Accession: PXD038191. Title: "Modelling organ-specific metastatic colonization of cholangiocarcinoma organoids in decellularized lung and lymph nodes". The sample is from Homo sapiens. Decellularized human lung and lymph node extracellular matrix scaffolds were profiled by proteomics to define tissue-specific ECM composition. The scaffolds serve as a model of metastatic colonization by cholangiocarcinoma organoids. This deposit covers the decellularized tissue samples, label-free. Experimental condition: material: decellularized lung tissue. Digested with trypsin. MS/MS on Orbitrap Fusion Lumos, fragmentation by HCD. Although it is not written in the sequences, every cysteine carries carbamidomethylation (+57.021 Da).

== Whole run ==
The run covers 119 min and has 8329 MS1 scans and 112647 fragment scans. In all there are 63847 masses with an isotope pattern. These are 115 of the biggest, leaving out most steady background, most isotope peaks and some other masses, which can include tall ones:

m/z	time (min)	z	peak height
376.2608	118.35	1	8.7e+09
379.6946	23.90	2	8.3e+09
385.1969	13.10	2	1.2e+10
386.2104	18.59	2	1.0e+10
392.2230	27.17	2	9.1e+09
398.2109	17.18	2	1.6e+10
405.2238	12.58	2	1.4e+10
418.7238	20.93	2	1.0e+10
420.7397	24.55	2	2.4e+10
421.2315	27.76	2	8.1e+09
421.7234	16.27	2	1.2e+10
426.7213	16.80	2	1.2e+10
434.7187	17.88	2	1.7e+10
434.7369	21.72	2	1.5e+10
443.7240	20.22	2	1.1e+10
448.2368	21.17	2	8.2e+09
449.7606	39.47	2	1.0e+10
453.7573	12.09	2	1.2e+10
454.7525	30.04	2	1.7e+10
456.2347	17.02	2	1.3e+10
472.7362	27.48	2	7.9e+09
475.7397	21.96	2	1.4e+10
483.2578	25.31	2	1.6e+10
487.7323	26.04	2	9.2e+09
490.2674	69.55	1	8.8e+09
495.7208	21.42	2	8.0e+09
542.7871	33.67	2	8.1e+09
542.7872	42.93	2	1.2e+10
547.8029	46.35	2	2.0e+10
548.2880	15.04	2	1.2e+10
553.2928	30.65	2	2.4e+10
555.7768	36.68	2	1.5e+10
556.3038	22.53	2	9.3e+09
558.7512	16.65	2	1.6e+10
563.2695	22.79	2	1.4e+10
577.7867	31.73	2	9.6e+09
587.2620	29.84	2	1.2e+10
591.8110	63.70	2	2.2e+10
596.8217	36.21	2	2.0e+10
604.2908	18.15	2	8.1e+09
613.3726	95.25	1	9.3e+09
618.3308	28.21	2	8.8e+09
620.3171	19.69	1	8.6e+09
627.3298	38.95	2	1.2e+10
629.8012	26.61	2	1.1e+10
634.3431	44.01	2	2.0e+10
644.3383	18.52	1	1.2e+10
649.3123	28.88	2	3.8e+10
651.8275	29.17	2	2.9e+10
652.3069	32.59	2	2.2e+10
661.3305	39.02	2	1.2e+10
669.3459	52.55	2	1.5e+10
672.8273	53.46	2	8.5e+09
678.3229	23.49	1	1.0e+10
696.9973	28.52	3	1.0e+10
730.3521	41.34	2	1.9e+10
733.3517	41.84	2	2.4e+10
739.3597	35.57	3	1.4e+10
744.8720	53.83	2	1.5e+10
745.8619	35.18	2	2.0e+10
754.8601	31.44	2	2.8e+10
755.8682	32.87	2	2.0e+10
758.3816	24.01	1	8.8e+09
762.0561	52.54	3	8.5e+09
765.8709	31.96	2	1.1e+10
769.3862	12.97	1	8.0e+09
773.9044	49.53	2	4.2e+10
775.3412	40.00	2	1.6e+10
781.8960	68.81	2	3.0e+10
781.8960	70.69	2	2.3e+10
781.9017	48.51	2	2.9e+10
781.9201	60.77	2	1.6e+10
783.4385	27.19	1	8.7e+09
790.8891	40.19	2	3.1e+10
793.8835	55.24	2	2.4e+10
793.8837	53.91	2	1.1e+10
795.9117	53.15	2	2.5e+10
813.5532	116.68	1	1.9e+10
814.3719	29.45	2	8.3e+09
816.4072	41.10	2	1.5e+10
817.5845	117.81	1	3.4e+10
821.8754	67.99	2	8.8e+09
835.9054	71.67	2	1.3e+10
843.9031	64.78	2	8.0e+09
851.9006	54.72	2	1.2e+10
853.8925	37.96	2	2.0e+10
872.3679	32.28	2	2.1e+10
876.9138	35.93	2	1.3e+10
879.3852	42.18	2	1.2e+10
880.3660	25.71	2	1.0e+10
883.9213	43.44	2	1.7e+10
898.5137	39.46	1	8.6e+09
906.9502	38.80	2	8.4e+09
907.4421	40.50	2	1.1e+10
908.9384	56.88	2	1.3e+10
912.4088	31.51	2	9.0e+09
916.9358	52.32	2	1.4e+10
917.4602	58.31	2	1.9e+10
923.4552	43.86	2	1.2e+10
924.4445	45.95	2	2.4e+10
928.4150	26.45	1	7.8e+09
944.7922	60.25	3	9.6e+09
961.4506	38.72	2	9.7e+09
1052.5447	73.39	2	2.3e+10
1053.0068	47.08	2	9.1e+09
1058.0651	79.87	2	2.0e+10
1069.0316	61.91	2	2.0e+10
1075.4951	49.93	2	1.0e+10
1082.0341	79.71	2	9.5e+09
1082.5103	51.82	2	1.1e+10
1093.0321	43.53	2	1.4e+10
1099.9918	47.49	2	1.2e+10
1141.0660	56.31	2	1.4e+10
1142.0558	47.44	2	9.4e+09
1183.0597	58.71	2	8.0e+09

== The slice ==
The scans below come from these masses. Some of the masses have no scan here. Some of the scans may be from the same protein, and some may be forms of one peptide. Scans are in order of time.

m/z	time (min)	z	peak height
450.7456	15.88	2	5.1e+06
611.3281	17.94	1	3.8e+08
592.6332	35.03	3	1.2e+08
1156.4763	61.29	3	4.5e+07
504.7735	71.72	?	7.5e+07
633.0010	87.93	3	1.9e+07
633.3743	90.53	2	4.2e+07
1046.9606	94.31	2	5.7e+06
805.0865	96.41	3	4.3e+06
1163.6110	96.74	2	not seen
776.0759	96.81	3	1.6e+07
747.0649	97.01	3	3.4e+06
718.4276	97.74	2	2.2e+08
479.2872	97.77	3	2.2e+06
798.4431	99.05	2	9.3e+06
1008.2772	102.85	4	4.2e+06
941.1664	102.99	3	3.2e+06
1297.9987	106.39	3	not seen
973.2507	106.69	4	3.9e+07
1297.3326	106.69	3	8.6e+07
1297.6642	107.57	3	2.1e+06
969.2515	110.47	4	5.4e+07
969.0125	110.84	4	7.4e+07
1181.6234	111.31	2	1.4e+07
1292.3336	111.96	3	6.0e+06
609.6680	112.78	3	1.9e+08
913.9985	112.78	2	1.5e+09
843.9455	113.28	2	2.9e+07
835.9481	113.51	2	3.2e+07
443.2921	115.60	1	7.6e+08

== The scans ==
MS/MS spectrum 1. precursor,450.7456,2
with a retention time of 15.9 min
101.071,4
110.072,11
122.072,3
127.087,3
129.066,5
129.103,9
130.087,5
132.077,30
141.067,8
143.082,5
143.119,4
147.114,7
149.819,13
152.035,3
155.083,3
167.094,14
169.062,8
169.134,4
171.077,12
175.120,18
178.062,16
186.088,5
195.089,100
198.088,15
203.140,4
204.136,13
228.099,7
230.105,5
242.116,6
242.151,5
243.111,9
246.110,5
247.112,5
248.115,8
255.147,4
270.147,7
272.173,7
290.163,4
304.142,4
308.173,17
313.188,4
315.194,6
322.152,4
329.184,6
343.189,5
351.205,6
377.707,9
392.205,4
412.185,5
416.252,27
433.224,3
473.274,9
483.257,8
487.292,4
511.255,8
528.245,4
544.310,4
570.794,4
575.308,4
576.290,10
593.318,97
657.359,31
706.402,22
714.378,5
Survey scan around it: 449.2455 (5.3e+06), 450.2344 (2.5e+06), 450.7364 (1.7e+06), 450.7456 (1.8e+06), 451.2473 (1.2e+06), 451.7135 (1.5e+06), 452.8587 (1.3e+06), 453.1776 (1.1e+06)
Suggested sequence: GHIPSHPR, 95%
Interpreted peaks: 195.089 is b2, 593.318 is y5, 706.402 is y6, 175.120 is y1, 308.173 is b3, 167.094 is a2, 110.072 is immonium H, 576.290 is y5-NH3, 272.173 is y2, 575.308 is y5-H2O, 255.147 is y2-NH3, 290.163 is b3-H2O, 322.152 is internal PSH, 392.205 is y3-NH3, 304.142 is internal PSH-H2O

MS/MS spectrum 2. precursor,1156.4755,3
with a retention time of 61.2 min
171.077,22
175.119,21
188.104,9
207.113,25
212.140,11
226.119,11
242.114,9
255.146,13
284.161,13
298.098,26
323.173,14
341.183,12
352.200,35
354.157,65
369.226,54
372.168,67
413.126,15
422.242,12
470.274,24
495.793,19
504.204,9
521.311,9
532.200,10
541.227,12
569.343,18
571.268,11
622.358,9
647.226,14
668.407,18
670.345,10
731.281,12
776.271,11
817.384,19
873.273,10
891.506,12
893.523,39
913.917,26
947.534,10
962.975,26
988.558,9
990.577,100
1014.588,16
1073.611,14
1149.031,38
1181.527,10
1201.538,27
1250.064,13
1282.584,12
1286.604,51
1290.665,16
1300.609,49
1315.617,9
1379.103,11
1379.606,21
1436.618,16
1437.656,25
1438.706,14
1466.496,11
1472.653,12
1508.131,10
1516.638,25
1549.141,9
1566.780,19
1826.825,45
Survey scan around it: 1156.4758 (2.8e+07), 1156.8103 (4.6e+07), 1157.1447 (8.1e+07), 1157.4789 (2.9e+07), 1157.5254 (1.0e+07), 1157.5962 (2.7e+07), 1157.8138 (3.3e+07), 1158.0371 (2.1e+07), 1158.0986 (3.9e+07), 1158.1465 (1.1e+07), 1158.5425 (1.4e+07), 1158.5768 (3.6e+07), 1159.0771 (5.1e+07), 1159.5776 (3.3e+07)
Suggested sequence: SFHCDEESDCPDRSDEFGCM(ox)PPQVVTPPR, 65% or SFHCDEESDCP(ox)DRSDEFGCMPPQVVTPPR, 25%
Interpreted peaks, taking the likeliest candidate: 990.577 is y9, 372.168 is b3, 354.157 is b3-H2O, 369.226 is y3, 893.523 is y8, 352.200 is y3-NH3, 207.113 is a2, 470.274 is y4, 175.119 is y1, 495.793 is y9^2, 1566.780 is y14-CH4SO, 668.407 is y6, 569.343 is y5, 1290.665 is y12-CH4SO, 413.126 is internal HCD, 647.226 is b5, 323.173 is internal PPQ, 1073.611 is y10-CH4SO, 255.146 is y2-NH3, 422.242 is internal PPQV, 776.271 is b6, 532.200 is b4, 622.358 is internal PPQVVT, 521.311 is internal PPQVV, 504.204 is a4

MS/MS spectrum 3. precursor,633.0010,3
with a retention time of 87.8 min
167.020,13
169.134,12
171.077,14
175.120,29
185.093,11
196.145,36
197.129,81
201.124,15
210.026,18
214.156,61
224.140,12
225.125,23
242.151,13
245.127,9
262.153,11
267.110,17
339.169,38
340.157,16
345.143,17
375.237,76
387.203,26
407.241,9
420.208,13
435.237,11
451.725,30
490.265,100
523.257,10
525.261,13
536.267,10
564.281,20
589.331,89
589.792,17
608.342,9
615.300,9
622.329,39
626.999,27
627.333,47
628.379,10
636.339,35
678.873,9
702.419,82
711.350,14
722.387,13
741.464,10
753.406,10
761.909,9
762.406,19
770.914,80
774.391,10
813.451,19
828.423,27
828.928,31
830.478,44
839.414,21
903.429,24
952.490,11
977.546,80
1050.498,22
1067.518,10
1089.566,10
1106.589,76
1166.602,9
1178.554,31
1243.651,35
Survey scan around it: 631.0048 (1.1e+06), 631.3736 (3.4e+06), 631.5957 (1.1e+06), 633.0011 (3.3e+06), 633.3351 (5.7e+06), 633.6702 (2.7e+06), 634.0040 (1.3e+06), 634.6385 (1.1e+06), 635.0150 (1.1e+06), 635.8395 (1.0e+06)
Suggested sequence: QIDPSLHEFQLVDLSR, 99%
Interpreted peaks: 490.265 is y4, 589.331 is y5, 702.419 is y6, 977.546 is y8, 770.914 is y13^2, 375.237 is y3, 1106.589 is y9, 214.156 is a2, 627.333 is parent-NH3^3, 830.478 is y7, 622.329 is y10^2, 339.169 is b3-H2O, 636.339 is b6-H2O, 1243.651 is y10, 828.928 is y14^2 M+1, 1178.554 is b10-NH3, 451.725 is b8-H2O^2, 175.120 is y1, 626.999 is parent-H2O^3, 828.423 is y14^2, 387.203 is b7-H2O^2, 903.429 is b8-NH3, 225.125 is b2-NH3, 1050.498 is b9-NH3, 564.281 is internal PSLHE, 762.406 is y13-NH3^2, 813.451 is y7-NH3, 267.110 is internal HE, 201.124 is internal SL, 711.350 is internal PSLHEF, 242.151 is b2, 722.387 is y12^2, 525.261 is b9-H2O^2, 224.140 is b2-H2O, 185.093 is internal PS, 435.237 is internal PSLH, 262.153 is y2, 1089.566 is y9-NH3, 523.257 is b5-H2O, 1067.518 is b9, 678.873 is y11^2, 245.127 is y2-NH3, 761.909 is y13-H2O^2

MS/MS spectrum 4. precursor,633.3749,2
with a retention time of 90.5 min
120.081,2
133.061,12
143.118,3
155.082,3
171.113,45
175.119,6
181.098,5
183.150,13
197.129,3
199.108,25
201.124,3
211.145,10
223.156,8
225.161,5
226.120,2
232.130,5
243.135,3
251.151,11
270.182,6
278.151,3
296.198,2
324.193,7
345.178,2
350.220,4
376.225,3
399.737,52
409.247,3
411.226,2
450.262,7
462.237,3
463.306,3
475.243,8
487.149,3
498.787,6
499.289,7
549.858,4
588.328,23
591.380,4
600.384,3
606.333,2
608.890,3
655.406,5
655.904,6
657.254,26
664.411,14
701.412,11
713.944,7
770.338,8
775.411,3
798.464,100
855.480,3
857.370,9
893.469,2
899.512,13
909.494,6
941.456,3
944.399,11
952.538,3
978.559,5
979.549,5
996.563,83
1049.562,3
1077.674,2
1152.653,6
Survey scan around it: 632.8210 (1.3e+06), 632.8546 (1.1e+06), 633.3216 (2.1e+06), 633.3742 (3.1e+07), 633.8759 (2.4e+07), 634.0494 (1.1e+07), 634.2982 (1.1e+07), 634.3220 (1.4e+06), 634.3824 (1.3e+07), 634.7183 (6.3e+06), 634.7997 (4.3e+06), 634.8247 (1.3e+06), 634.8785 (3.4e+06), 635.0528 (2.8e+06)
Suggested sequence: IGVPTPIINWR, 99%
Interpreted peaks: 798.464 is y6, 996.563 is y8, 399.737 is y6^2, 171.113 is b2, 199.108 is internal PT, 588.328 is y4, 899.512 is y7, 183.150 is internal PI-CO, 701.412 is y5, 211.145 is internal PI, 475.243 is y3, 450.262 is y7^2, 499.289 is y8^2 M+1, 175.119 is y1, 498.787 is y8^2, 1152.653 is y10, 270.182 is b3, 979.549 is y8-NH3, 978.559 is y8-H2O, 181.098 is internal PT-H2O, 409.247 is internal PTPI, 143.118 is a2, 197.129 is internal VP

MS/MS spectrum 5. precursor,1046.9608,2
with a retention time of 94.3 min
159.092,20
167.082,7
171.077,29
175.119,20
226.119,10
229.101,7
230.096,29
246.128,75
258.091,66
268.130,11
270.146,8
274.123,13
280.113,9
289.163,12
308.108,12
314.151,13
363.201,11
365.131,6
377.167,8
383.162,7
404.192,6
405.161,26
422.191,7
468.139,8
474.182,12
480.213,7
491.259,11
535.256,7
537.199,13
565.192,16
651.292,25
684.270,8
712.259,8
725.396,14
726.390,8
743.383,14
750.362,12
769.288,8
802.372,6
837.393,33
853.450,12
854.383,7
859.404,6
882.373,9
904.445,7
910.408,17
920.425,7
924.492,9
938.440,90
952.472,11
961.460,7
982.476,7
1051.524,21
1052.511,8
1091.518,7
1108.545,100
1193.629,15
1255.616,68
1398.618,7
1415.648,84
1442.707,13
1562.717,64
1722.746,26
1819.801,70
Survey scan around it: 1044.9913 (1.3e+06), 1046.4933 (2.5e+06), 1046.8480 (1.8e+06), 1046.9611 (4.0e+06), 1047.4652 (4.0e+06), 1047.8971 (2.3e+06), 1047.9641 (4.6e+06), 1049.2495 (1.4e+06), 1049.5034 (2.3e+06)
Suggested sequence: CLPCFCFGITSVCQSTR, 99%
Interpreted peaks: 1108.545 is y10, 938.440 is y8, 1415.648 is y12, 246.128 is a2, 1819.801 is y15, 1255.616 is y11, 258.091 is internal PC, 1562.717 is y13, 837.393 is y7, 230.096 is internal PC-CO, 405.161 is internal PCF, 1722.746 is y14, 651.292 is y5, 1051.524 is y9, 175.119 is y1, 910.408 is y15^2, 565.192 is internal PCFC, 274.123 is b2, 750.362 is y6, 308.108 is internal CF, 363.201 is y3, 491.259 is y4, 280.113 is internal CF-CO, 769.288 is internal PCFCFG, 468.139 is internal CFC, 712.259 is internal PCFCF, 1398.618 is y12-NH3, 920.425 is y8-H2O, 1091.518 is y10-NH3, 365.131 is internal CFG

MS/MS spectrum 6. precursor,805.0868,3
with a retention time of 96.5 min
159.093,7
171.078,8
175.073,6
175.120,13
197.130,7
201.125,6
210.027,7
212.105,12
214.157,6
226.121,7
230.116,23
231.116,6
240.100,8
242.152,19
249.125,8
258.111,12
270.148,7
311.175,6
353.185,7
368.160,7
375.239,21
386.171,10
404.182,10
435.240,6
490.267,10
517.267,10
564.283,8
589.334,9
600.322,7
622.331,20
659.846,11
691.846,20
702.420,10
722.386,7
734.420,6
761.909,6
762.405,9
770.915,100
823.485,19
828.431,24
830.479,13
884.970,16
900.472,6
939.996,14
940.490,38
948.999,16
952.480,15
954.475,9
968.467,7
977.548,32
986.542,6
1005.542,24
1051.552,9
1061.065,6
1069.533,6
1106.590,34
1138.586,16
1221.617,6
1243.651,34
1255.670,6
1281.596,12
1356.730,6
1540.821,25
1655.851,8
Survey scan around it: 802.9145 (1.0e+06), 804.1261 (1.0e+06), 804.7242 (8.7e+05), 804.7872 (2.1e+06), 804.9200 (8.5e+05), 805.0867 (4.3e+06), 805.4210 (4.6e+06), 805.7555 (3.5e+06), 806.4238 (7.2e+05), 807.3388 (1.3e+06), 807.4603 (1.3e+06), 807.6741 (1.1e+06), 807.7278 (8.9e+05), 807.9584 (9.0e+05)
Compared with scan 3, the neutral mass is about 516.26 Da heavier. Shared peaks include scan 3's y7, y8, y9, y10, y10^2, y12^2, y13^2 and y14^2.
Suggested sequence: SSTQLQIDPSLHEFQLVDLSR, 99%
Interpreted peaks: 770.915 is y13^2, 940.490 is y16-NH3^2, 1243.651 is y10, 1106.590 is y9, 977.548 is y8, 1540.821 is y13, 828.431 is y14^2, 1005.542 is y17^2, 230.116 is internal TQ, 375.239 is y3, 622.331 is y10^2, 242.152 is internal QL, 884.970 is y15^2, 948.999 is y16^2, 952.480 is b9-H2O, 939.996 is y16-H2O^2, 175.120 is y1, 830.479 is y7, 212.105 is internal TQ-H2O, 258.111 is b3-H2O, 490.267 is y4, 517.267 is b5, 386.171 is b4-H2O, 702.420 is y6, 404.182 is b4, 589.334 is y5, 762.405 is y13-NH3^2, 1655.851 is y14, 564.283 is internal PSLHE, 722.386 is y12^2, 175.073 is b2, 1356.730 is y11, 1061.065 is y18-NH3^2, 214.157 is internal QL-CO, 761.909 is y13-H2O^2, 201.125 is internal SL, 435.240 is internal PSLH

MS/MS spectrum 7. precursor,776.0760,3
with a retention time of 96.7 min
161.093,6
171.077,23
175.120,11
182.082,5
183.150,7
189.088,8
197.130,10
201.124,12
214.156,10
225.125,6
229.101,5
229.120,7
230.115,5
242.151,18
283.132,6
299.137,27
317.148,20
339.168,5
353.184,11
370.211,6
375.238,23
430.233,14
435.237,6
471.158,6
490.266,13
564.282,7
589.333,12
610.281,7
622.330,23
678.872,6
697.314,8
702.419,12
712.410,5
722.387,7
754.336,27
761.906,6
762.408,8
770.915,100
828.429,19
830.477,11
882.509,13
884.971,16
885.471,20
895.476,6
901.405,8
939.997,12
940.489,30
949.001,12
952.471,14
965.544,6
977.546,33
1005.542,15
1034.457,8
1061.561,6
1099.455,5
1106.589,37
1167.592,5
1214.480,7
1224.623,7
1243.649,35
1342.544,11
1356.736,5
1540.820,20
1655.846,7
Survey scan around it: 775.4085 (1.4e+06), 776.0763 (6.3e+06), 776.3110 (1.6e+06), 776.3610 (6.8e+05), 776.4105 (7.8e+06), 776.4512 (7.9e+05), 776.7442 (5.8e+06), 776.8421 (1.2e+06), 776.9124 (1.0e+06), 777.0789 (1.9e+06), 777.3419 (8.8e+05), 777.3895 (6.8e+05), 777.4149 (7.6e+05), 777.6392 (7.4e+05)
Against scan 6, this peptide measures about 87.03 Da lighter. Recurring here: scan 6's y12^2, y13, y13^2, y14, y14^2, y15^2, y16^2 and y17^2. Shifted by that mass: that scan's b4 to 317.148 (b3 here), b5 to 430.233 (b4 here).
Suggested sequence: STQLQIDPSLHEFQLVDLSR, 99%
Interpreted peaks: 770.915 is y13^2, 1106.589 is y9, 1243.649 is y10, 977.546 is y8, 940.489 is y16-NH3^2, 299.137 is b3-H2O, 171.077 is b2-H2O, 375.238 is y3, 622.330 is y10^2, 317.148 is b3, 885.471 is y15^2 M+1, 1540.820 is y13, 828.429 is y14^2, 242.151 is internal QL, 884.971 is y15^2, 1005.542 is y17^2, 430.233 is b4, 952.471 is b9-H2O, 490.266 is y4, 949.001 is y16^2, 201.124 is internal SL, 702.419 is y6, 589.333 is y5, 939.997 is y16-H2O^2, 830.477 is y7, 175.120 is y1, 214.156 is internal QL-CO, 189.088 is b2, 762.408 is y13-NH3^2, 564.282 is internal PSLHE, 229.120 is internal ID, 722.387 is y12^2, 1655.846 is y14, 161.093 is a2, 761.906 is y13-H2O^2, 678.872 is y11^2, 435.237 is internal PSLH, 370.211 is internal QLQ, 1356.736 is y11, 230.115 is internal TQ

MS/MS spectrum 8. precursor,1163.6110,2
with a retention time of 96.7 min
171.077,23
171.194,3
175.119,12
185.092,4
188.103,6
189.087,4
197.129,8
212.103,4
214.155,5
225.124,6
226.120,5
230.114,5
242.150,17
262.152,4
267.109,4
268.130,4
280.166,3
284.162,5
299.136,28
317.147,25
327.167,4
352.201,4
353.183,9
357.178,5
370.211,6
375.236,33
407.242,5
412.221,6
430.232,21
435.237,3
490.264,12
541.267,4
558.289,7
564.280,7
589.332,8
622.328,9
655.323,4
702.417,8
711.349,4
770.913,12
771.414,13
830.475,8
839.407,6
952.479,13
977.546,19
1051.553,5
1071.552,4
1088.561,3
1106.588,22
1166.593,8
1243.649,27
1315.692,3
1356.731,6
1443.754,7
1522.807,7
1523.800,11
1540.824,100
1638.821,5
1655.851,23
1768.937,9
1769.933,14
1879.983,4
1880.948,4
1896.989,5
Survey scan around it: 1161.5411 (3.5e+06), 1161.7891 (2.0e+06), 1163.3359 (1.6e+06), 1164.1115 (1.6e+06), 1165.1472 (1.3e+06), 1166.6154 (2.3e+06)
The same neutral mass as scan 7, at another charge and at about the same time. Shared peaks include scan 7's y8, y9, y10, y10^2, y11, y13, y13^2 and y14.
Suggested sequence: STQLQIDPSLHEFQLVDLSR, 99%
Interpreted peaks: 1540.824 is y13, 375.236 is y3, 299.136 is b3-H2O, 1243.649 is y10, 317.147 is b3, 171.077 is b2-H2O, 1655.851 is y14, 1106.588 is y9, 430.232 is b4, 977.546 is y8, 242.150 is internal QL, 1769.933 is y15 M+1, 771.414 is y13^2 M+1, 952.479 is b9-H2O, 490.264 is y4, 175.119 is y1, 770.913 is y13^2, 1523.800 is y13-NH3, 1768.937 is y15, 622.328 is y10^2, 702.417 is y6, 589.332 is y5, 830.475 is y7, 564.280 is internal PSLHE, 558.289 is b5, 1443.754 is y12, 1522.807 is y13-H2O, 370.211 is internal QLQ, 412.221 is b4-H2O, 1356.731 is y11, 214.155 is internal QL-CO, 1896.989 is y16, 230.114 is internal TQ, 357.178 is internal QID, 1638.821 is y14-NH3, 262.152 is y2, 541.267 is b5-NH3, 711.349 is internal PSLHEF, 267.109 is internal HE, 189.087 is b2, 185.092 is internal PS, 212.103 is internal TQ-H2O, 435.237 is internal PSLH

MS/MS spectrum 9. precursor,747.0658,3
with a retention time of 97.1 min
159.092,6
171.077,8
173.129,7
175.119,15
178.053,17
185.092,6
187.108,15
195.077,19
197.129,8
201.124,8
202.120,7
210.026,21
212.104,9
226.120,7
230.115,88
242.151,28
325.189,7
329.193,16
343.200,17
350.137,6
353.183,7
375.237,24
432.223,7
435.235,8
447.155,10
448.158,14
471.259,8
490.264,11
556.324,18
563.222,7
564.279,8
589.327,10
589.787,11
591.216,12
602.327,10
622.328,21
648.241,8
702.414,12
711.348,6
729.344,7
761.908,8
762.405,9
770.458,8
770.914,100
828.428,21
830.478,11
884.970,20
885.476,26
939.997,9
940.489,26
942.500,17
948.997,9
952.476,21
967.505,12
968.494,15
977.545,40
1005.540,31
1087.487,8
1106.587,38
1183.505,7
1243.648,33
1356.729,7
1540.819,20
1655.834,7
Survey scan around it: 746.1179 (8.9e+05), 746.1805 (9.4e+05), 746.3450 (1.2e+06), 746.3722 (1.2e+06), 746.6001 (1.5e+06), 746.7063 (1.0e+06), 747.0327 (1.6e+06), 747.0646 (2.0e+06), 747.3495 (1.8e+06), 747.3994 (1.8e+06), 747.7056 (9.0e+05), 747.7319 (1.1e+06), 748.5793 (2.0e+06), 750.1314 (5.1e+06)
Compared with scan 7, the neutral mass is about 87.03 Da lighter. Recurring here: that scan's y11, y13, y13^2, y14, y14^2, y15^2, y16^2 and y17^2. Moved by the same mass: that scan's b3 to 230.115 (b2 here), b4 to 343.200 (b3 here).
Suggested sequence: TQLQIDPSLHEFQLVDLSR, 99%
Interpreted peaks: 770.914 is y13^2, 230.115 is b2, 977.545 is y8, 1106.587 is y9, 1243.648 is y10, 1005.540 is y17^2, 242.151 is internal QL, 885.476 is y15^2 M+1, 940.489 is y16-NH3^2, 375.237 is y3, 828.428 is y14^2, 622.328 is y10^2, 1540.819 is y13, 884.970 is y15^2, 343.200 is b3, 175.119 is y1, 702.414 is y6, 830.478 is y7, 490.264 is y4, 589.327 is y5, 939.997 is y16-H2O^2, 948.997 is y16^2, 212.104 is b2-H2O, 762.405 is y13-NH3^2, 564.279 is internal PSLHE, 201.124 is internal SL, 471.259 is b4, 435.235 is internal PSLH, 761.908 is y13-H2O^2, 173.129 is internal SL-CO, 1356.729 is y11, 1655.834 is y14, 325.189 is b3-H2O, 202.120 is a2, 711.348 is internal PSLHEF, 185.092 is internal PS

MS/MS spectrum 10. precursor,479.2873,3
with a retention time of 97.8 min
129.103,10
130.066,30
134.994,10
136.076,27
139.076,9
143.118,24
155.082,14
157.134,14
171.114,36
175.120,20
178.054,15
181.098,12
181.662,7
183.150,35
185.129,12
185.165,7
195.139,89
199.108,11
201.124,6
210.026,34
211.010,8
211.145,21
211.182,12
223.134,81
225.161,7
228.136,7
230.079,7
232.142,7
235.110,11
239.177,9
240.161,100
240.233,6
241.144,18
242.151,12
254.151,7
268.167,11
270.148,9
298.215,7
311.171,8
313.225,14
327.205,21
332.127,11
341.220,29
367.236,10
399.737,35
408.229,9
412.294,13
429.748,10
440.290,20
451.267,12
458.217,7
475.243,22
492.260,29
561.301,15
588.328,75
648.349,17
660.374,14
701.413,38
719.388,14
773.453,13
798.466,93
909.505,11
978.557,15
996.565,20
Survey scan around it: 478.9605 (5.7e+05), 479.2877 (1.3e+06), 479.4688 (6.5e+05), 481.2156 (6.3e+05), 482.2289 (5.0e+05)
Against scan 4, the neutral mass is about 170.10 Da heavier. Shared peaks include that scan's y1, y3, y4, y5, y6, y6^2 and y8. Moved by the same mass: scan 4's b2 to 341.220 (b4 here), b3 to 440.290 (b5 here).
Suggested sequence: VAIGVPTPIINWR, 99%
Interpreted peaks: 798.466 is y6, 588.328 is y4, 701.413 is y5, 171.114 is b2, 399.737 is y6^2, 341.220 is b4, 143.118 is a2, 475.243 is y3, 440.290 is b5, 175.120 is y1, 996.565 is y8, 978.557 is y8-H2O, 313.225 is a4, 660.374 is y12-NH3^2, 412.294 is a5, 242.151 is internal AIG, 367.236 is internal IGVP, 254.151 is internal GVP, 458.217 is y3-NH3

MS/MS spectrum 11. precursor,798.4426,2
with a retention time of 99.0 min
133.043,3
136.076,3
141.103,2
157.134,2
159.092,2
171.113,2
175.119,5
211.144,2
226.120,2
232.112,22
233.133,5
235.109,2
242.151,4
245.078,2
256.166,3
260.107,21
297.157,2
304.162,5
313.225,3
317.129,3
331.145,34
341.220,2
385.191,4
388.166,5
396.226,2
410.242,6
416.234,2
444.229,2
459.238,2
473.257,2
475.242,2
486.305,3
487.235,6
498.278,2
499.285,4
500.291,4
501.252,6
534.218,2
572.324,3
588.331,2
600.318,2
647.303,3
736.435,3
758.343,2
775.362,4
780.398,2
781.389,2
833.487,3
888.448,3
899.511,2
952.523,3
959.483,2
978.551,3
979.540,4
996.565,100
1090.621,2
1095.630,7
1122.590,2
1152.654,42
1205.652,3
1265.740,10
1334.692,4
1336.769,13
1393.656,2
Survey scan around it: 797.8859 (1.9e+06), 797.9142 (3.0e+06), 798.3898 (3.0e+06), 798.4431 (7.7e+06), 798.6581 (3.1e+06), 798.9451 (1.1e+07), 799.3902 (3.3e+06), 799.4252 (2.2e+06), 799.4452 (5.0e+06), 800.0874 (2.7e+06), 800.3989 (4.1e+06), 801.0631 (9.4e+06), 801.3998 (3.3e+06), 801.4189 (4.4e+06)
Relative to scan 10, this peptide measures about 160.03 Da heavier. The peaks in common include that scan's y1, y3, y4 and y8. Moved by the same mass: that scan's b2 to 331.145 (b3 here), b4 to 501.252 (b5 here), b5 to 600.318 (b6 here).
Suggested sequence: CVAIGVPTPIINWR, 99%
Interpreted peaks: 996.565 is y8, 1152.654 is y10, 331.145 is b3, 232.112 is a2, 260.107 is b2, 1336.769 is y12, 1265.740 is y11, 1095.630 is y9, 501.252 is b5, 175.119 is y1, 979.540 is y8-NH3, 242.151 is internal AIG, 978.551 is y8-H2O, 133.043 is a1, 572.324 is a6, 341.220 is internal IIN, 444.229 is b4, 473.257 is a5, 475.242 is y3, 600.318 is b6, 588.331 is y4, 211.144 is internal PI, 416.234 is a4, 159.092 is immonium W, 899.511 is y7, 171.113 is internal VA

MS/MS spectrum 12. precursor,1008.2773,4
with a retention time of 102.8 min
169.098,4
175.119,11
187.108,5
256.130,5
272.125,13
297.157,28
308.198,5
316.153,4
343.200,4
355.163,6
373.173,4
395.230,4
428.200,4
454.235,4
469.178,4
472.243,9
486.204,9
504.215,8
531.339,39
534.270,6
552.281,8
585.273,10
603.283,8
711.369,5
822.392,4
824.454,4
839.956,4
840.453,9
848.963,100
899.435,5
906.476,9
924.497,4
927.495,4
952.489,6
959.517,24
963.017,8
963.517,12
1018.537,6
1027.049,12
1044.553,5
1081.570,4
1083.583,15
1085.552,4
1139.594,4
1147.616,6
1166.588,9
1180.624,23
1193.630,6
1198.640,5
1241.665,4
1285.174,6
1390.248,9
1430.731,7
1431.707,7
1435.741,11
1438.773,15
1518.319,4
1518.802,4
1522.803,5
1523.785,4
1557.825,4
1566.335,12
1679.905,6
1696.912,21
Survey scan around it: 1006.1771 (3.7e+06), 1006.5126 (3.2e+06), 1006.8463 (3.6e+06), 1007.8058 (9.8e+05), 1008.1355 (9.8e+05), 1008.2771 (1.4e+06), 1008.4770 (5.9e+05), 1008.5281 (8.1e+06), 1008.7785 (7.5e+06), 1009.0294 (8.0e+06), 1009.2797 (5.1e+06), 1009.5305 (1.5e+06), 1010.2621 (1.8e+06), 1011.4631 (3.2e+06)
Suggested sequence: GVN(deam)VTMPAQPGTPPLSSTQLQIDPSLHEFQLVDLSRR, 85%
Interpreted peaks: 848.963 is y14^2, 531.339 is y4, 297.157 is internal PAQ, 959.517 is y25^3, 1696.912 is y14, 1083.583 is y18^2, 1438.773 is y25^2, 272.125 is b3, 1566.335 is y28^2, 963.517 is y16^2 M+1, 1027.049 is y17^2, 175.119 is y1, 585.273 is b6-H2O, 472.243 is b5, 840.453 is y14-NH3^2, 1390.248 is y24^2, 906.476 is y15^2, 963.017 is y16^2, 552.281 is internal PAQPGT, 603.283 is b6, 1018.537 is y17-NH3^2, 1147.616 is y19^2, 1679.905 is y14-NH3, 1285.174 is y22^2, 899.435 is b9, 256.130 is internal PGT, 308.198 is internal PPL, 1044.553 is y28^3, 454.235 is b5-H2O, 169.098 is internal PA, 343.200 is internal TQL, 1557.825 is y28-NH3^2, 316.153 is internal N(deam)VT, 839.956 is y14-H2O^2, 1241.665 is y21^2, 428.200 is internal MPAQ, 395.230 is internal PPLS

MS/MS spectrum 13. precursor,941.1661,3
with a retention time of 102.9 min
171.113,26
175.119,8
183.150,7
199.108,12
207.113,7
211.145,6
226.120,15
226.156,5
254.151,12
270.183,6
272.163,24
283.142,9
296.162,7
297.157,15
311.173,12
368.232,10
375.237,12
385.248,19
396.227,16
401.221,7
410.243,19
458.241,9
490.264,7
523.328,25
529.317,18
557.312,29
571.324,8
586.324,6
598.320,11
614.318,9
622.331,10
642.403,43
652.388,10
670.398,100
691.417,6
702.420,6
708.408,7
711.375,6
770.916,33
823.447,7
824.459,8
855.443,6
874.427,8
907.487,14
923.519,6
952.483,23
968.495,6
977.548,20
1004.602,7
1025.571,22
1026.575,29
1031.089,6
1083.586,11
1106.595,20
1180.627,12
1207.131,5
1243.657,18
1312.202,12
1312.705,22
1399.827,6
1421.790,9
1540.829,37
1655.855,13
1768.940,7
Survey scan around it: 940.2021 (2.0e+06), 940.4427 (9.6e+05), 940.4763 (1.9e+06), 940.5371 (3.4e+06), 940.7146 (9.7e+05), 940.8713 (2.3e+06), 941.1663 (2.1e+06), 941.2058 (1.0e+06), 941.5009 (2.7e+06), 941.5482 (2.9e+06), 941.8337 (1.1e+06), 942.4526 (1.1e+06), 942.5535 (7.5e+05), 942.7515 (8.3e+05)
Against scan 6, the neutral mass is about 408.24 Da heavier. Recurring here: that scan's y6, y8, y9, y10, y10^2, y13, y13^2 and y14.
Suggested sequence: TPPLSSTQLQIDPSLHEFQLVDLSR, 99%
Interpreted peaks: 1540.829 is y13, 770.916 is y13^2, 171.113 is a2, 1312.705 is y23^2 M+1, 1106.595 is y9, 977.548 is y8, 1243.657 is y10, 907.487 is b9-H2O, 1655.855 is y14, 375.237 is y3, 1312.202 is y23^2, 199.108 is b2, 622.331 is y10^2, 614.318 is internal PLSSTQ, 571.324 is y5-H2O, 175.119 is y1, 296.162 is b3, 1768.940 is y15, 490.264 is y4, 702.420 is y6, 1207.131 is y21^2

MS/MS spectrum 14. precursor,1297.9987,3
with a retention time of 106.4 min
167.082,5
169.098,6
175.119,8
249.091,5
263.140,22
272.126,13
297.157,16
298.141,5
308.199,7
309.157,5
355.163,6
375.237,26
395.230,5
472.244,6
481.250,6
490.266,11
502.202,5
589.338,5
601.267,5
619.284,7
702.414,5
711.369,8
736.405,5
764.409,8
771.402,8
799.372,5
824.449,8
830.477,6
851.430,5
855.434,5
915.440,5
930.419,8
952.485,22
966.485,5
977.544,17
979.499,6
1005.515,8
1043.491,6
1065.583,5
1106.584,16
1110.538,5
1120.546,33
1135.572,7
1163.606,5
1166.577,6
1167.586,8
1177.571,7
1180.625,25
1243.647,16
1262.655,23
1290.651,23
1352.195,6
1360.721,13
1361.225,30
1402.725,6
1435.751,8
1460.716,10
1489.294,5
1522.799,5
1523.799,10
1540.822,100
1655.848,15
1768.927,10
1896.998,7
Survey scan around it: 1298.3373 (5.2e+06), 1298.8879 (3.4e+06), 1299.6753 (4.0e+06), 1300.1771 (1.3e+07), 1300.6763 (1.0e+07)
Suggested sequence: GVN(deam)VTM(ox)PAQPGTPPLSSTQLQIDPSLHEFQLVDLSR via the M+2 peak, 90%
Interpreted peaks: 1540.822 is y13, 1361.225 is y24^2 M+1, 375.237 is y3, 977.544 is y8, 297.157 is internal PAQ, 1106.584 is y9, 1243.647 is y10, 1655.848 is y14, 1360.721 is y24^2, 272.126 is b3, 490.266 is y4, 1460.716 is b15-NH3, 1768.927 is y15, 1523.799 is y13-NH3, 175.119 is y1, 308.199 is internal PPL, 619.284 is b6, 1896.998 is y16, 1402.725 is y25-NH3^2, 472.244 is b5, 830.477 is y7, 1352.195 is y24-NH3^2, 169.098 is internal PA, 249.091 is internal TM(ox), 395.230 is internal PPLS, 702.414 is y6, 589.338 is y5, 1522.799 is y13-H2O, 1163.606 is y20^2, 601.267 is b6-H2O, 851.430 is b9-CH4SO, 915.440 is b9

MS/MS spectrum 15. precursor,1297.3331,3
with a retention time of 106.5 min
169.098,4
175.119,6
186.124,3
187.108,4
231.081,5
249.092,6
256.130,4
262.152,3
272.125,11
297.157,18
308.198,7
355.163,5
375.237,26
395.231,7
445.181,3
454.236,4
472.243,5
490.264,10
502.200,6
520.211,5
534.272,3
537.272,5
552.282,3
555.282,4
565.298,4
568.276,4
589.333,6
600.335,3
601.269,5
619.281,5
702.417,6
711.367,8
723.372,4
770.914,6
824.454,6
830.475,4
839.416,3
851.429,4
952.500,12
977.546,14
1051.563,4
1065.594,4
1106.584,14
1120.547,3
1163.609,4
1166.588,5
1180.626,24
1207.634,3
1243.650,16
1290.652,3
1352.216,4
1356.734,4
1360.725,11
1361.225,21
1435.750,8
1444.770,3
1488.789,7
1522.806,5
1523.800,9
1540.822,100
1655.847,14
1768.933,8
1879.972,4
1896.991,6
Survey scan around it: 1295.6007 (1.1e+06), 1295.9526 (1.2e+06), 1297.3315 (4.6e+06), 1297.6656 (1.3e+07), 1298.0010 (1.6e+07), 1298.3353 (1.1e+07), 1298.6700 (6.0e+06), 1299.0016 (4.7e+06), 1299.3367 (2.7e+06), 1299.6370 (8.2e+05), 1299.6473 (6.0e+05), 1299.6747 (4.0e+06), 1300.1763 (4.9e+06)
Against scan 12, the neutral mass is about 140.10 Da lighter. Recurring here: that scan's b3, b5 and y1.
Suggested sequence: GVN(deam)VTM(ox)PAQPGTPPLSSTQLQIDPSLHEFQLVDLSR, 95%
Interpreted peaks: 1540.822 is y13, 375.237 is y3, 1361.225 is y24^2 M+1, 297.157 is internal PAQ, 1243.650 is y10, 977.546 is y8, 1106.584 is y9, 1655.847 is y14, 272.125 is b3, 1360.725 is y24^2, 490.264 is y4, 1523.800 is y13-NH3, 1768.933 is y15, 395.231 is internal PPLS, 308.198 is internal PPL, 1896.991 is y16, 770.914 is y13^2, 175.119 is y1, 702.417 is y6, 249.092 is internal TM(ox), 589.333 is y5, 1522.806 is y13-H2O, 472.243 is b5, 619.281 is b6, 601.269 is b6-H2O, 231.081 is internal TM(ox)-H2O, 830.475 is y7, 851.429 is b9-CH4SO, 1879.972 is y16-NH3, 723.372 is b8-CH4SO, 555.282 is b6-CH4SO, 1356.734 is y11, 1352.216 is y24-NH3^2, 454.236 is b5-H2O, 1163.609 is y20^2, 169.098 is internal PA, 256.130 is internal PGT, 262.152 is y2, 552.282 is internal PAQPGT

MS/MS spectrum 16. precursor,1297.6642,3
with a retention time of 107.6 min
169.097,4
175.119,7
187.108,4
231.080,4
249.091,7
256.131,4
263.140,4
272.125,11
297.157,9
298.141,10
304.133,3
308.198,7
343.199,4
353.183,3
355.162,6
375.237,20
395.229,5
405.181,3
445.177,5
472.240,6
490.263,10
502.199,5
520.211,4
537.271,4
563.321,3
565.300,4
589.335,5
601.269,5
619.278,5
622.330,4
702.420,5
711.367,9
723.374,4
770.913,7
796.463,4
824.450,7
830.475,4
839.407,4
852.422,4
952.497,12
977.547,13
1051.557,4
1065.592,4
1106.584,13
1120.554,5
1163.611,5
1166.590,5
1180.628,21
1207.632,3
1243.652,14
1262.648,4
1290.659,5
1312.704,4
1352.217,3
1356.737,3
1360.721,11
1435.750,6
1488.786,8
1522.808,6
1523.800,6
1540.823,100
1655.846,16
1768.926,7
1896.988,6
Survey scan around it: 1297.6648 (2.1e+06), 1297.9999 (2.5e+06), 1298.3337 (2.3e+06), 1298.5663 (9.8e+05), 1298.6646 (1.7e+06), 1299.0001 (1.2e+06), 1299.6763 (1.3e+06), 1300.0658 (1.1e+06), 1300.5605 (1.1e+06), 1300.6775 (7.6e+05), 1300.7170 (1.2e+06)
Suggested sequence: GVN(deam)VTM(ox)PAQPGTPPLSSTQLQIDPSLHEFQLVDLSR via the M+1 peak, 90%
Interpreted peaks: 1540.823 is y13, 375.237 is y3, 1655.846 is y14, 1243.652 is y10, 977.547 is y8, 1106.584 is y9, 1360.721 is y24^2, 272.125 is b3, 490.263 is y4, 297.157 is internal PAQ, 175.119 is y1, 1768.926 is y15, 308.198 is internal PPL, 770.913 is y13^2, 249.091 is internal TM(ox), 1896.988 is y16, 1523.800 is y13-NH3, 472.240 is b5, 1522.808 is y13-H2O, 702.420 is y6, 601.269 is b6-H2O, 1163.611 is y20^2, 619.278 is b6, 395.229 is internal PPLS, 589.335 is y5, 830.475 is y7, 169.097 is internal PA, 256.131 is internal PGT, 343.199 is y6-NH3^2, 231.080 is internal TM(ox)-H2O, 723.374 is b8-CH4SO, 622.330 is y10^2, 405.181 is internal EFQ, 1352.217 is y24-NH3^2, 563.321 is internal PGTPPL, 353.183 is b4-H2O, 1356.737 is y11

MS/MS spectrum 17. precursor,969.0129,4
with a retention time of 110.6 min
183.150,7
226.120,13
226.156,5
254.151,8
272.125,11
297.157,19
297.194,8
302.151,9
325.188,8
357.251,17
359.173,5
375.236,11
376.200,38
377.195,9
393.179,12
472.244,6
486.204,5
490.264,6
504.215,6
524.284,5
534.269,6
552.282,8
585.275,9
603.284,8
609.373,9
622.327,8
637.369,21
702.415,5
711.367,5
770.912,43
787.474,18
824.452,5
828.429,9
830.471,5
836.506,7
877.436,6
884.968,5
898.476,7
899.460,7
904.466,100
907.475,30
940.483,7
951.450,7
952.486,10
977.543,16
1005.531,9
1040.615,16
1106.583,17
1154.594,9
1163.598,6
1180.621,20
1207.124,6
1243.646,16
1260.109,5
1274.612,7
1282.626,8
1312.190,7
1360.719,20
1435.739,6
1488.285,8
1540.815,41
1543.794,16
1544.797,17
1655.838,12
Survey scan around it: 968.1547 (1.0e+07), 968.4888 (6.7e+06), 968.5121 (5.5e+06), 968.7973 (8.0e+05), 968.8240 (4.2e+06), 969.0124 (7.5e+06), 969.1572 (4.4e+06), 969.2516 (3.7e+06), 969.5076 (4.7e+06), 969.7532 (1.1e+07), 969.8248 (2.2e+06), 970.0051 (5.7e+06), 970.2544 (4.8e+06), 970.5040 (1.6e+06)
Relative to scan 13, the neutral mass is about 1051.55 Da heavier. The peaks in common include scan 13's y9, y10, y10^2, y13, y13^2, y14, y21^2 and y23^2.
Suggested sequence: GVNVTMPAQPGTPPLSSTQLQIDPSLHEFQLVDLSR, 90%
Interpreted peaks: 770.912 is y13^2, 1540.815 is y13, 907.475 is y24^3, 1360.719 is y24^2, 297.157 is internal PAQ, 1106.583 is y9, 977.543 is y8, 1243.646 is y10, 1543.794 is y28-NH3^2, 226.120 is internal QP, 1655.838 is y14, 375.236 is y3, 585.275 is b6-NH3, 1005.531 is y17^2, 828.429 is y14^2, 1154.594 is y20-H2O^2, 622.327 is y10^2, 552.282 is internal PAQPGT, 1488.285 is y27^2, 940.483 is y16-NH3^2, 1312.190 is y23^2, 1207.124 is y21^2, 1163.598 is y20^2, 490.264 is y4, 884.968 is y15^2, 830.471 is y7, 702.415 is y6

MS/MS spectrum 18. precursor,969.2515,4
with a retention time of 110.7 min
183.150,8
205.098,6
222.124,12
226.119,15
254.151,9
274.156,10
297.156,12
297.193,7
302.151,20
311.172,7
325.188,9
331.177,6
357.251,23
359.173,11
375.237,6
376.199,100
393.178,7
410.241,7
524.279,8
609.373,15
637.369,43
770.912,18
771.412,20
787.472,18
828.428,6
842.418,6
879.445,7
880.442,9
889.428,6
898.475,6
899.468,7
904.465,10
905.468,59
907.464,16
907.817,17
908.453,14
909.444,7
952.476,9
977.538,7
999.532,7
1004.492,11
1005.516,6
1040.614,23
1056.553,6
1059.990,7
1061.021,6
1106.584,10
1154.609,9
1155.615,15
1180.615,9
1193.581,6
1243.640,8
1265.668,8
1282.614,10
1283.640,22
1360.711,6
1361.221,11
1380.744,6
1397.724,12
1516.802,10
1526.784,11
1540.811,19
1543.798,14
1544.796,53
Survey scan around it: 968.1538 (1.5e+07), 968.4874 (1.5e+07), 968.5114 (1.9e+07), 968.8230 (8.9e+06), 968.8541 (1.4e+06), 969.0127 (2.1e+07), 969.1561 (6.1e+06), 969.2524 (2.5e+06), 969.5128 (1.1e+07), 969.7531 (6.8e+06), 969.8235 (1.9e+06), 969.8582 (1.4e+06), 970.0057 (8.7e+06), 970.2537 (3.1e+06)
Suggested sequence: GVN(deam)VTMPAQPGTPPLSSTQLQIDPSLHEFQLVDLSR, 20% or GVNVTMPAQPGTPPLSSTQLQ(deam)IDPSLHEFQLVDLSR, 15% or GVNVTMPAQPGTPPLSSTQ(deam)LQIDPSLHEFQLVDLSR, 15%
Interpreted peaks, taking the likeliest candidate: 771.412 is y13^2 M+1, 1540.811 is y13, 770.912 is y13^2, 907.464 is y24^3, 1543.798 is y28-NH3^2, 1361.221 is y24^2 M+1, 1106.584 is y9, 1154.609 is y20-H2O^2, 1243.640 is y10, 977.538 is y8, 828.428 is y14^2, 1005.516 is y17^2, 1360.711 is y24^2, 375.237 is y3

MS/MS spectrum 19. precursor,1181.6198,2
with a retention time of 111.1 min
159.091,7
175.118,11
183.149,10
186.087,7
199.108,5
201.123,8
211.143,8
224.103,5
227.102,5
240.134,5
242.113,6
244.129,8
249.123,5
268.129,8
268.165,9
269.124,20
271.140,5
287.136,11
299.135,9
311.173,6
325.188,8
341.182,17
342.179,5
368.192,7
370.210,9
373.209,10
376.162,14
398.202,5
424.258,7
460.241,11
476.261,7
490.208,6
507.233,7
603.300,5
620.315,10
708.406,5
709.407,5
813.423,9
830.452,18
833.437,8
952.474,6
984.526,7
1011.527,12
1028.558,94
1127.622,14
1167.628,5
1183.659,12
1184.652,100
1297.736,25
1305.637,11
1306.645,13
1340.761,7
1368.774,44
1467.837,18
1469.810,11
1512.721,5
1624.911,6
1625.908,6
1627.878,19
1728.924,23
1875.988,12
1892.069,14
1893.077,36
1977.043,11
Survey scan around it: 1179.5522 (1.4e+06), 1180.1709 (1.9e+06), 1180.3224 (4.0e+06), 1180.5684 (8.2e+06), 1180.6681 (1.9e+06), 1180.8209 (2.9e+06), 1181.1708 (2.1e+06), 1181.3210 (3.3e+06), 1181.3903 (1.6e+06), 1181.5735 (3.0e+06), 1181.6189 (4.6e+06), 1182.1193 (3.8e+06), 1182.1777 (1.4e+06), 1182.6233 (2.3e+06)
Suggested sequence: GQTVTFTCVAIGVPTPIINW(diox)R, 90%
Interpreted peaks: 1184.652 is y10, 1028.558 is y8, 1368.774 is y12, 1297.736 is y11, 1728.924 is y15, 269.124 is b3-H2O, 1627.878 is y14, 830.452 is y6, 1467.837 is y13, 1127.622 is y9, 376.162 is y2-NH3, 1011.527 is y8-NH3, 1875.988 is y16, 1977.043 is y17, 287.136 is b3, 175.118 is y1, 183.149 is internal PI-CO, 620.315 is y4, 813.423 is y6-NH3, 211.143 is internal PI, 201.123 is internal TV, 507.233 is y3, 159.091 is immonium W, 186.087 is b2, 368.192 is b4-H2O, 490.208 is y3-NH3, 1167.628 is y10-NH3, 603.300 is y4-NH3, 199.108 is internal PT, 249.123 is internal TF

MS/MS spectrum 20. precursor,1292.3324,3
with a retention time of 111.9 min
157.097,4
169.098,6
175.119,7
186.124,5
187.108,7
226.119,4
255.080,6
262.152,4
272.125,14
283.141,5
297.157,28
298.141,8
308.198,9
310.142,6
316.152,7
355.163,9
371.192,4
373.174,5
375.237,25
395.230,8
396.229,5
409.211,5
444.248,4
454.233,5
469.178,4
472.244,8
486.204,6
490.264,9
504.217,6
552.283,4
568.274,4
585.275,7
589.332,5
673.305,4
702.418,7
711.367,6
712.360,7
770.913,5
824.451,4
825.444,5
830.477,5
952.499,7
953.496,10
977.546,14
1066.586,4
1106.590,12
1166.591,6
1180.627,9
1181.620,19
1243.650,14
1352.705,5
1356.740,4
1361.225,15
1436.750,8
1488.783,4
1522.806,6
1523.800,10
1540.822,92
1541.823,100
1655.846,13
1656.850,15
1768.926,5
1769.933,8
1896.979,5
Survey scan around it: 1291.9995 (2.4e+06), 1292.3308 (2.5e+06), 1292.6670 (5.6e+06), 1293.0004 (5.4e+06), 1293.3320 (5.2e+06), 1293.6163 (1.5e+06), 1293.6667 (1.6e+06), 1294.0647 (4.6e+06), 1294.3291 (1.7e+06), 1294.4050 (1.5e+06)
Suggested sequence: GVN(deam)VTMPAQPGTPPLSSTQLQIDPSLHEFQLVDLSR via the M+1 peak, 45% or GVN(deam)VTMPAQPGTPPLSSTQ(deam)LQIDPSLHEFQLVDLSR, 40% or GVN(deam)VTMPAQPGTPPLSSTQLQ(deam)IDPSLHEFQLVDLSR, 5%
Interpreted peaks, taking the likeliest candidate: 1541.823 is y13 M+1, 1540.822 is y13, 297.157 is internal PAQ, 375.237 is y3, 1656.850 is y14 M+1, 977.546 is y8, 1243.650 is y10, 272.125 is b3, 1655.846 is y14, 1106.590 is y9, 1523.800 is y13-NH3, 490.264 is y4, 308.198 is internal PPL, 472.244 is b5, 298.141 is internal N(deam)VT-H2O, 1769.933 is y15 M+1, 395.230 is internal PPLS, 316.152 is internal N(deam)VT, 585.275 is b6-H2O, 702.418 is y6, 175.119 is y1, 169.098 is internal PA, 1522.806 is y13-H2O, 1768.926 is y15, 1896.979 is y16, 283.141 is internal QPG, 454.233 is b5-H2O, 830.477 is y7, 770.913 is y13^2, 589.332 is y5, 552.283 is internal PAQPGT, 226.119 is internal QP, 157.097 is b2, 371.192 is b4, 262.152 is y2, 1356.740 is y11, 444.248 is a5

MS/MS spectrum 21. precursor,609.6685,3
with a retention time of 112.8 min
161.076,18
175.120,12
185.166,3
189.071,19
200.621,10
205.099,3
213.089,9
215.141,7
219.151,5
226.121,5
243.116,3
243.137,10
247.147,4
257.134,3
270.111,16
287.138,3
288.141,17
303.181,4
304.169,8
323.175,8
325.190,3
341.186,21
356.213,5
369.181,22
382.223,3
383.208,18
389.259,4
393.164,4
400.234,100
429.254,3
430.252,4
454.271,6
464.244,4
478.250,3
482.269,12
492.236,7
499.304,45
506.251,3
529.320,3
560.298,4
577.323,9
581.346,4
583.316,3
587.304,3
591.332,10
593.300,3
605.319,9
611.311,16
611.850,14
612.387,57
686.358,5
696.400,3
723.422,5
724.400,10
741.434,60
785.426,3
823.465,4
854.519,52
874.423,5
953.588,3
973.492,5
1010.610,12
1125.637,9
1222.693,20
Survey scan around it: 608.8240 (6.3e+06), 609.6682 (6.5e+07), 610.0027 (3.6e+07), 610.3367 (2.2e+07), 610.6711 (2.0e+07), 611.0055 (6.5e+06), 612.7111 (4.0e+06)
Suggested sequence: GMVFGIPDGVLELVPQR, 99%
Interpreted peaks: 400.234 is y3, 741.434 is y6, 612.387 is y5, 854.519 is y7, 499.304 is y4, 369.181 is internal PDGV, 1222.693 is y11, 189.071 is b2, 383.208 is y3-NH3, 161.076 is a2, 288.141 is b3, 270.111 is internal PDG, 611.311 is internal PDGVLE, 611.850 is y11^2, 175.120 is y1, 1010.610 is y9, 482.269 is internal PDGVL, 200.621 is y3^2, 724.400 is y6-NH3, 243.137 is internal LE, 577.323 is a6, 1125.637 is y10, 605.319 is b6, 213.089 is internal PD, 304.169 is internal VFG, 215.141 is internal LE-CO, 492.236 is b5, 723.422 is y6-H2O, 874.423 is b9, 226.121 is internal PQ, 973.492 is b10, 219.151 is internal VF-CO, 303.181 is y2, 247.147 is internal VF, 587.304 is b6-H2O, 953.588 is y8, 325.190 is internal VPQ, 382.223 is y3-H2O, 205.099 is internal FG

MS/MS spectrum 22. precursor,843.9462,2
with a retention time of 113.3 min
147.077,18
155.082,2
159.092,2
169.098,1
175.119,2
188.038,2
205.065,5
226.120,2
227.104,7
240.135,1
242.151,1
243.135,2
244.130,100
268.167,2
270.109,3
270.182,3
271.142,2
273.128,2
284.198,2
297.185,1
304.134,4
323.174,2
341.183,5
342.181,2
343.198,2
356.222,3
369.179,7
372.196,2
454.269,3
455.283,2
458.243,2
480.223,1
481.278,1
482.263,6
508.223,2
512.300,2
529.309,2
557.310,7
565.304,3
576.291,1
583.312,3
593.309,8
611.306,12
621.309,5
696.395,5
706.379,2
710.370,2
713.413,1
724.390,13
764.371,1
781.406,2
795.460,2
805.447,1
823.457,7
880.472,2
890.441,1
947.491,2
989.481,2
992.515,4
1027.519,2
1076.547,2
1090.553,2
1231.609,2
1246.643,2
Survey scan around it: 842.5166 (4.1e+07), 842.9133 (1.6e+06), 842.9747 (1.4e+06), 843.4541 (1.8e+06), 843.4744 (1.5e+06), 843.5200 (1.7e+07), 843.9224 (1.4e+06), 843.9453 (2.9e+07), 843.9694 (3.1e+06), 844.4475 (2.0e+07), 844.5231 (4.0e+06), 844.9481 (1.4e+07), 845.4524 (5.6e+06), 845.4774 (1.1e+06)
Suggested sequence: GM(ox)VFGIPDGVLELVPQ, 99%
Interpreted peaks: 244.130 is y2, 147.077 is y1, 611.306 is internal PDGVLE, 227.104 is y2-NH3, 369.179 is internal PDGV, 557.310 is b6-CH4SO, 482.263 is internal PDGVL, 205.065 is b2, 621.309 is b6, 304.134 is b3, 270.109 is internal PDG, 356.222 is internal LEL, 270.182 is internal GVL, 343.198 is y3, 989.481 is b10, 243.135 is internal LE, 226.120 is y2-H2O, 1231.609 is b12, 508.223 is b5, 268.167 is internal GIP, 240.135 is b3-CH4SO

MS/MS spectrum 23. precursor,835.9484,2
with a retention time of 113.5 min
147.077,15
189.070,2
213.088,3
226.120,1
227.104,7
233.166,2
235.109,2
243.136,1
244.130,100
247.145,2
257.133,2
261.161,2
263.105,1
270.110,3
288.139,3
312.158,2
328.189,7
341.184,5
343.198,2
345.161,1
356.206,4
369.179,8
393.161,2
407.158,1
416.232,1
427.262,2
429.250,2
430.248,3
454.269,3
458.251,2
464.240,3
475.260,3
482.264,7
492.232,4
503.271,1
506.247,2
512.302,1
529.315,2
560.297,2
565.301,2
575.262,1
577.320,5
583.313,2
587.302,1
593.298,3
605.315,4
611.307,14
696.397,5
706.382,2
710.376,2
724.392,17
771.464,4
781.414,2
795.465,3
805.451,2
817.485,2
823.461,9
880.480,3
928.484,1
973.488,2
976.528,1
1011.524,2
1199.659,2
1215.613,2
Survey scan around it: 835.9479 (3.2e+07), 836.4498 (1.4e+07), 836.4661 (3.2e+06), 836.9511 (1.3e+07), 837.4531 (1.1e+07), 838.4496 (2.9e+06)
Relative to scan 22, the neutral mass is about 16.00 Da lighter. The peaks in common include that scan's y1, y2 and y3. Shifted by that mass: scan 22's b2 to 189.070, b3 to 288.139, b5 to 492.232, b6 to 605.315, b10 to 973.488.
Suggested sequence: GMVFGIPDGVLELVPQ, 99%
Interpreted peaks: 244.130 is y2, 147.077 is y1, 611.307 is internal PDGVLE, 369.179 is internal PDGV, 227.104 is y2-NH3, 482.264 is internal PDGVL, 577.320 is a6, 492.232 is b5, 605.315 is b6, 288.139 is b3, 213.088 is internal PD, 270.110 is internal PDG, 1215.613 is b12, 189.070 is b2, 343.198 is y3, 247.145 is internal VF, 973.488 is b10, 587.302 is b6-H2O, 243.136 is internal LE, 226.120 is y2-H2O

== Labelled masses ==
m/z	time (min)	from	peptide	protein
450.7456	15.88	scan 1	GHIPSHPR	HSPG2
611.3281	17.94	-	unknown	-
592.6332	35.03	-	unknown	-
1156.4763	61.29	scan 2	SFHCDEESDCPDRSDEFGCM(ox)PPQVVTPPR (site uncertain)	HSPG2
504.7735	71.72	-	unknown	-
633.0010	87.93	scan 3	QIDPSLHEFQLVDLSR	HSPG2
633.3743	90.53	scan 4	IGVPTPIINWR	HSPG2
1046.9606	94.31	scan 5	CLPCFCFGITSVCQSTR	HSPG2
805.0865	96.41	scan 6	SSTQLQIDPSLHEFQLVDLSR	HSPG2
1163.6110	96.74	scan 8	STQLQIDPSLHEFQLVDLSR	HSPG2
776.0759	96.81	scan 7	STQLQIDPSLHEFQLVDLSR	HSPG2
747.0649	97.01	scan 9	TQLQIDPSLHEFQLVDLSR	HSPG2
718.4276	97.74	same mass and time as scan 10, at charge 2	VAIGVPTPIINWR	HSPG2
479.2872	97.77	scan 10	VAIGVPTPIINWR	HSPG2
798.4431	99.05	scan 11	CVAIGVPTPIINWR	HSPG2
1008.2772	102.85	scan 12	GVN(deam)VTMPAQPGTPPLSSTQLQIDPSLHEFQLVDLSRR	HSPG2
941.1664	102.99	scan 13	TPPLSSTQLQIDPSLHEFQLVDLSR	HSPG2
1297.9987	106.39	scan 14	GVN(deam)VTM(ox)PAQPGTPPLSSTQLQIDPSLHEFQLVDLSR via the M+2 peak	HSPG2
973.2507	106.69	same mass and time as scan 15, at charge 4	GVN(deam)VTM(ox)PAQPGTPPLSSTQLQIDPSLHEFQLVDLSR	HSPG2
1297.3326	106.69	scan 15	GVN(deam)VTM(ox)PAQPGTPPLSSTQLQIDPSLHEFQLVDLSR	HSPG2
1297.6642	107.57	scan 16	GVN(deam)VTM(ox)PAQPGTPPLSSTQLQIDPSLHEFQLVDLSR via the M+1 peak	HSPG2
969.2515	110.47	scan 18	GVN(deam)VTMPAQPGTPPLSSTQLQIDPSLHEFQLVDLSR (only a guess)	HSPG2, if the peptide is right
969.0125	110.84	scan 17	GVNVTMPAQPGTPPLSSTQLQIDPSLHEFQLVDLSR	HSPG2
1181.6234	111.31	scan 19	GQTVTFTCVAIGVPTPIINW(diox)R	HSPG2
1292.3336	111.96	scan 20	GVN(deam)VTMPAQPGTPPLSSTQLQIDPSLHEFQLVDLSR via the M+1 peak (modification uncertain)	HSPG2
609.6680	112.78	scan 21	GMVFGIPDGVLELVPQR	HSPG2
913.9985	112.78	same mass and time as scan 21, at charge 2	GMVFGIPDGVLELVPQR	HSPG2
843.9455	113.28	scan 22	GM(ox)VFGIPDGVLELVPQ	HSPG2
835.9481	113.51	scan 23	GMVFGIPDGVLELVPQ	HSPG2
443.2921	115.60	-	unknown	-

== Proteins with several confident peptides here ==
- Scans 1, 2, 3, 4, 5, 6, 7, 8, 9, 10, 11, 12, 13, 14, 15, 16, 17, 19, 20, 21, 22 and 23: 16 peptides of Basement membrane-specific heparan sulfate proteoglycan core protein (HSPG2, P98160). These scans cover residues 385-413, 421-441, 445-452, 486-502, 518-534 and 552-588 of its 4391 residues. Scan 18 may belong here too.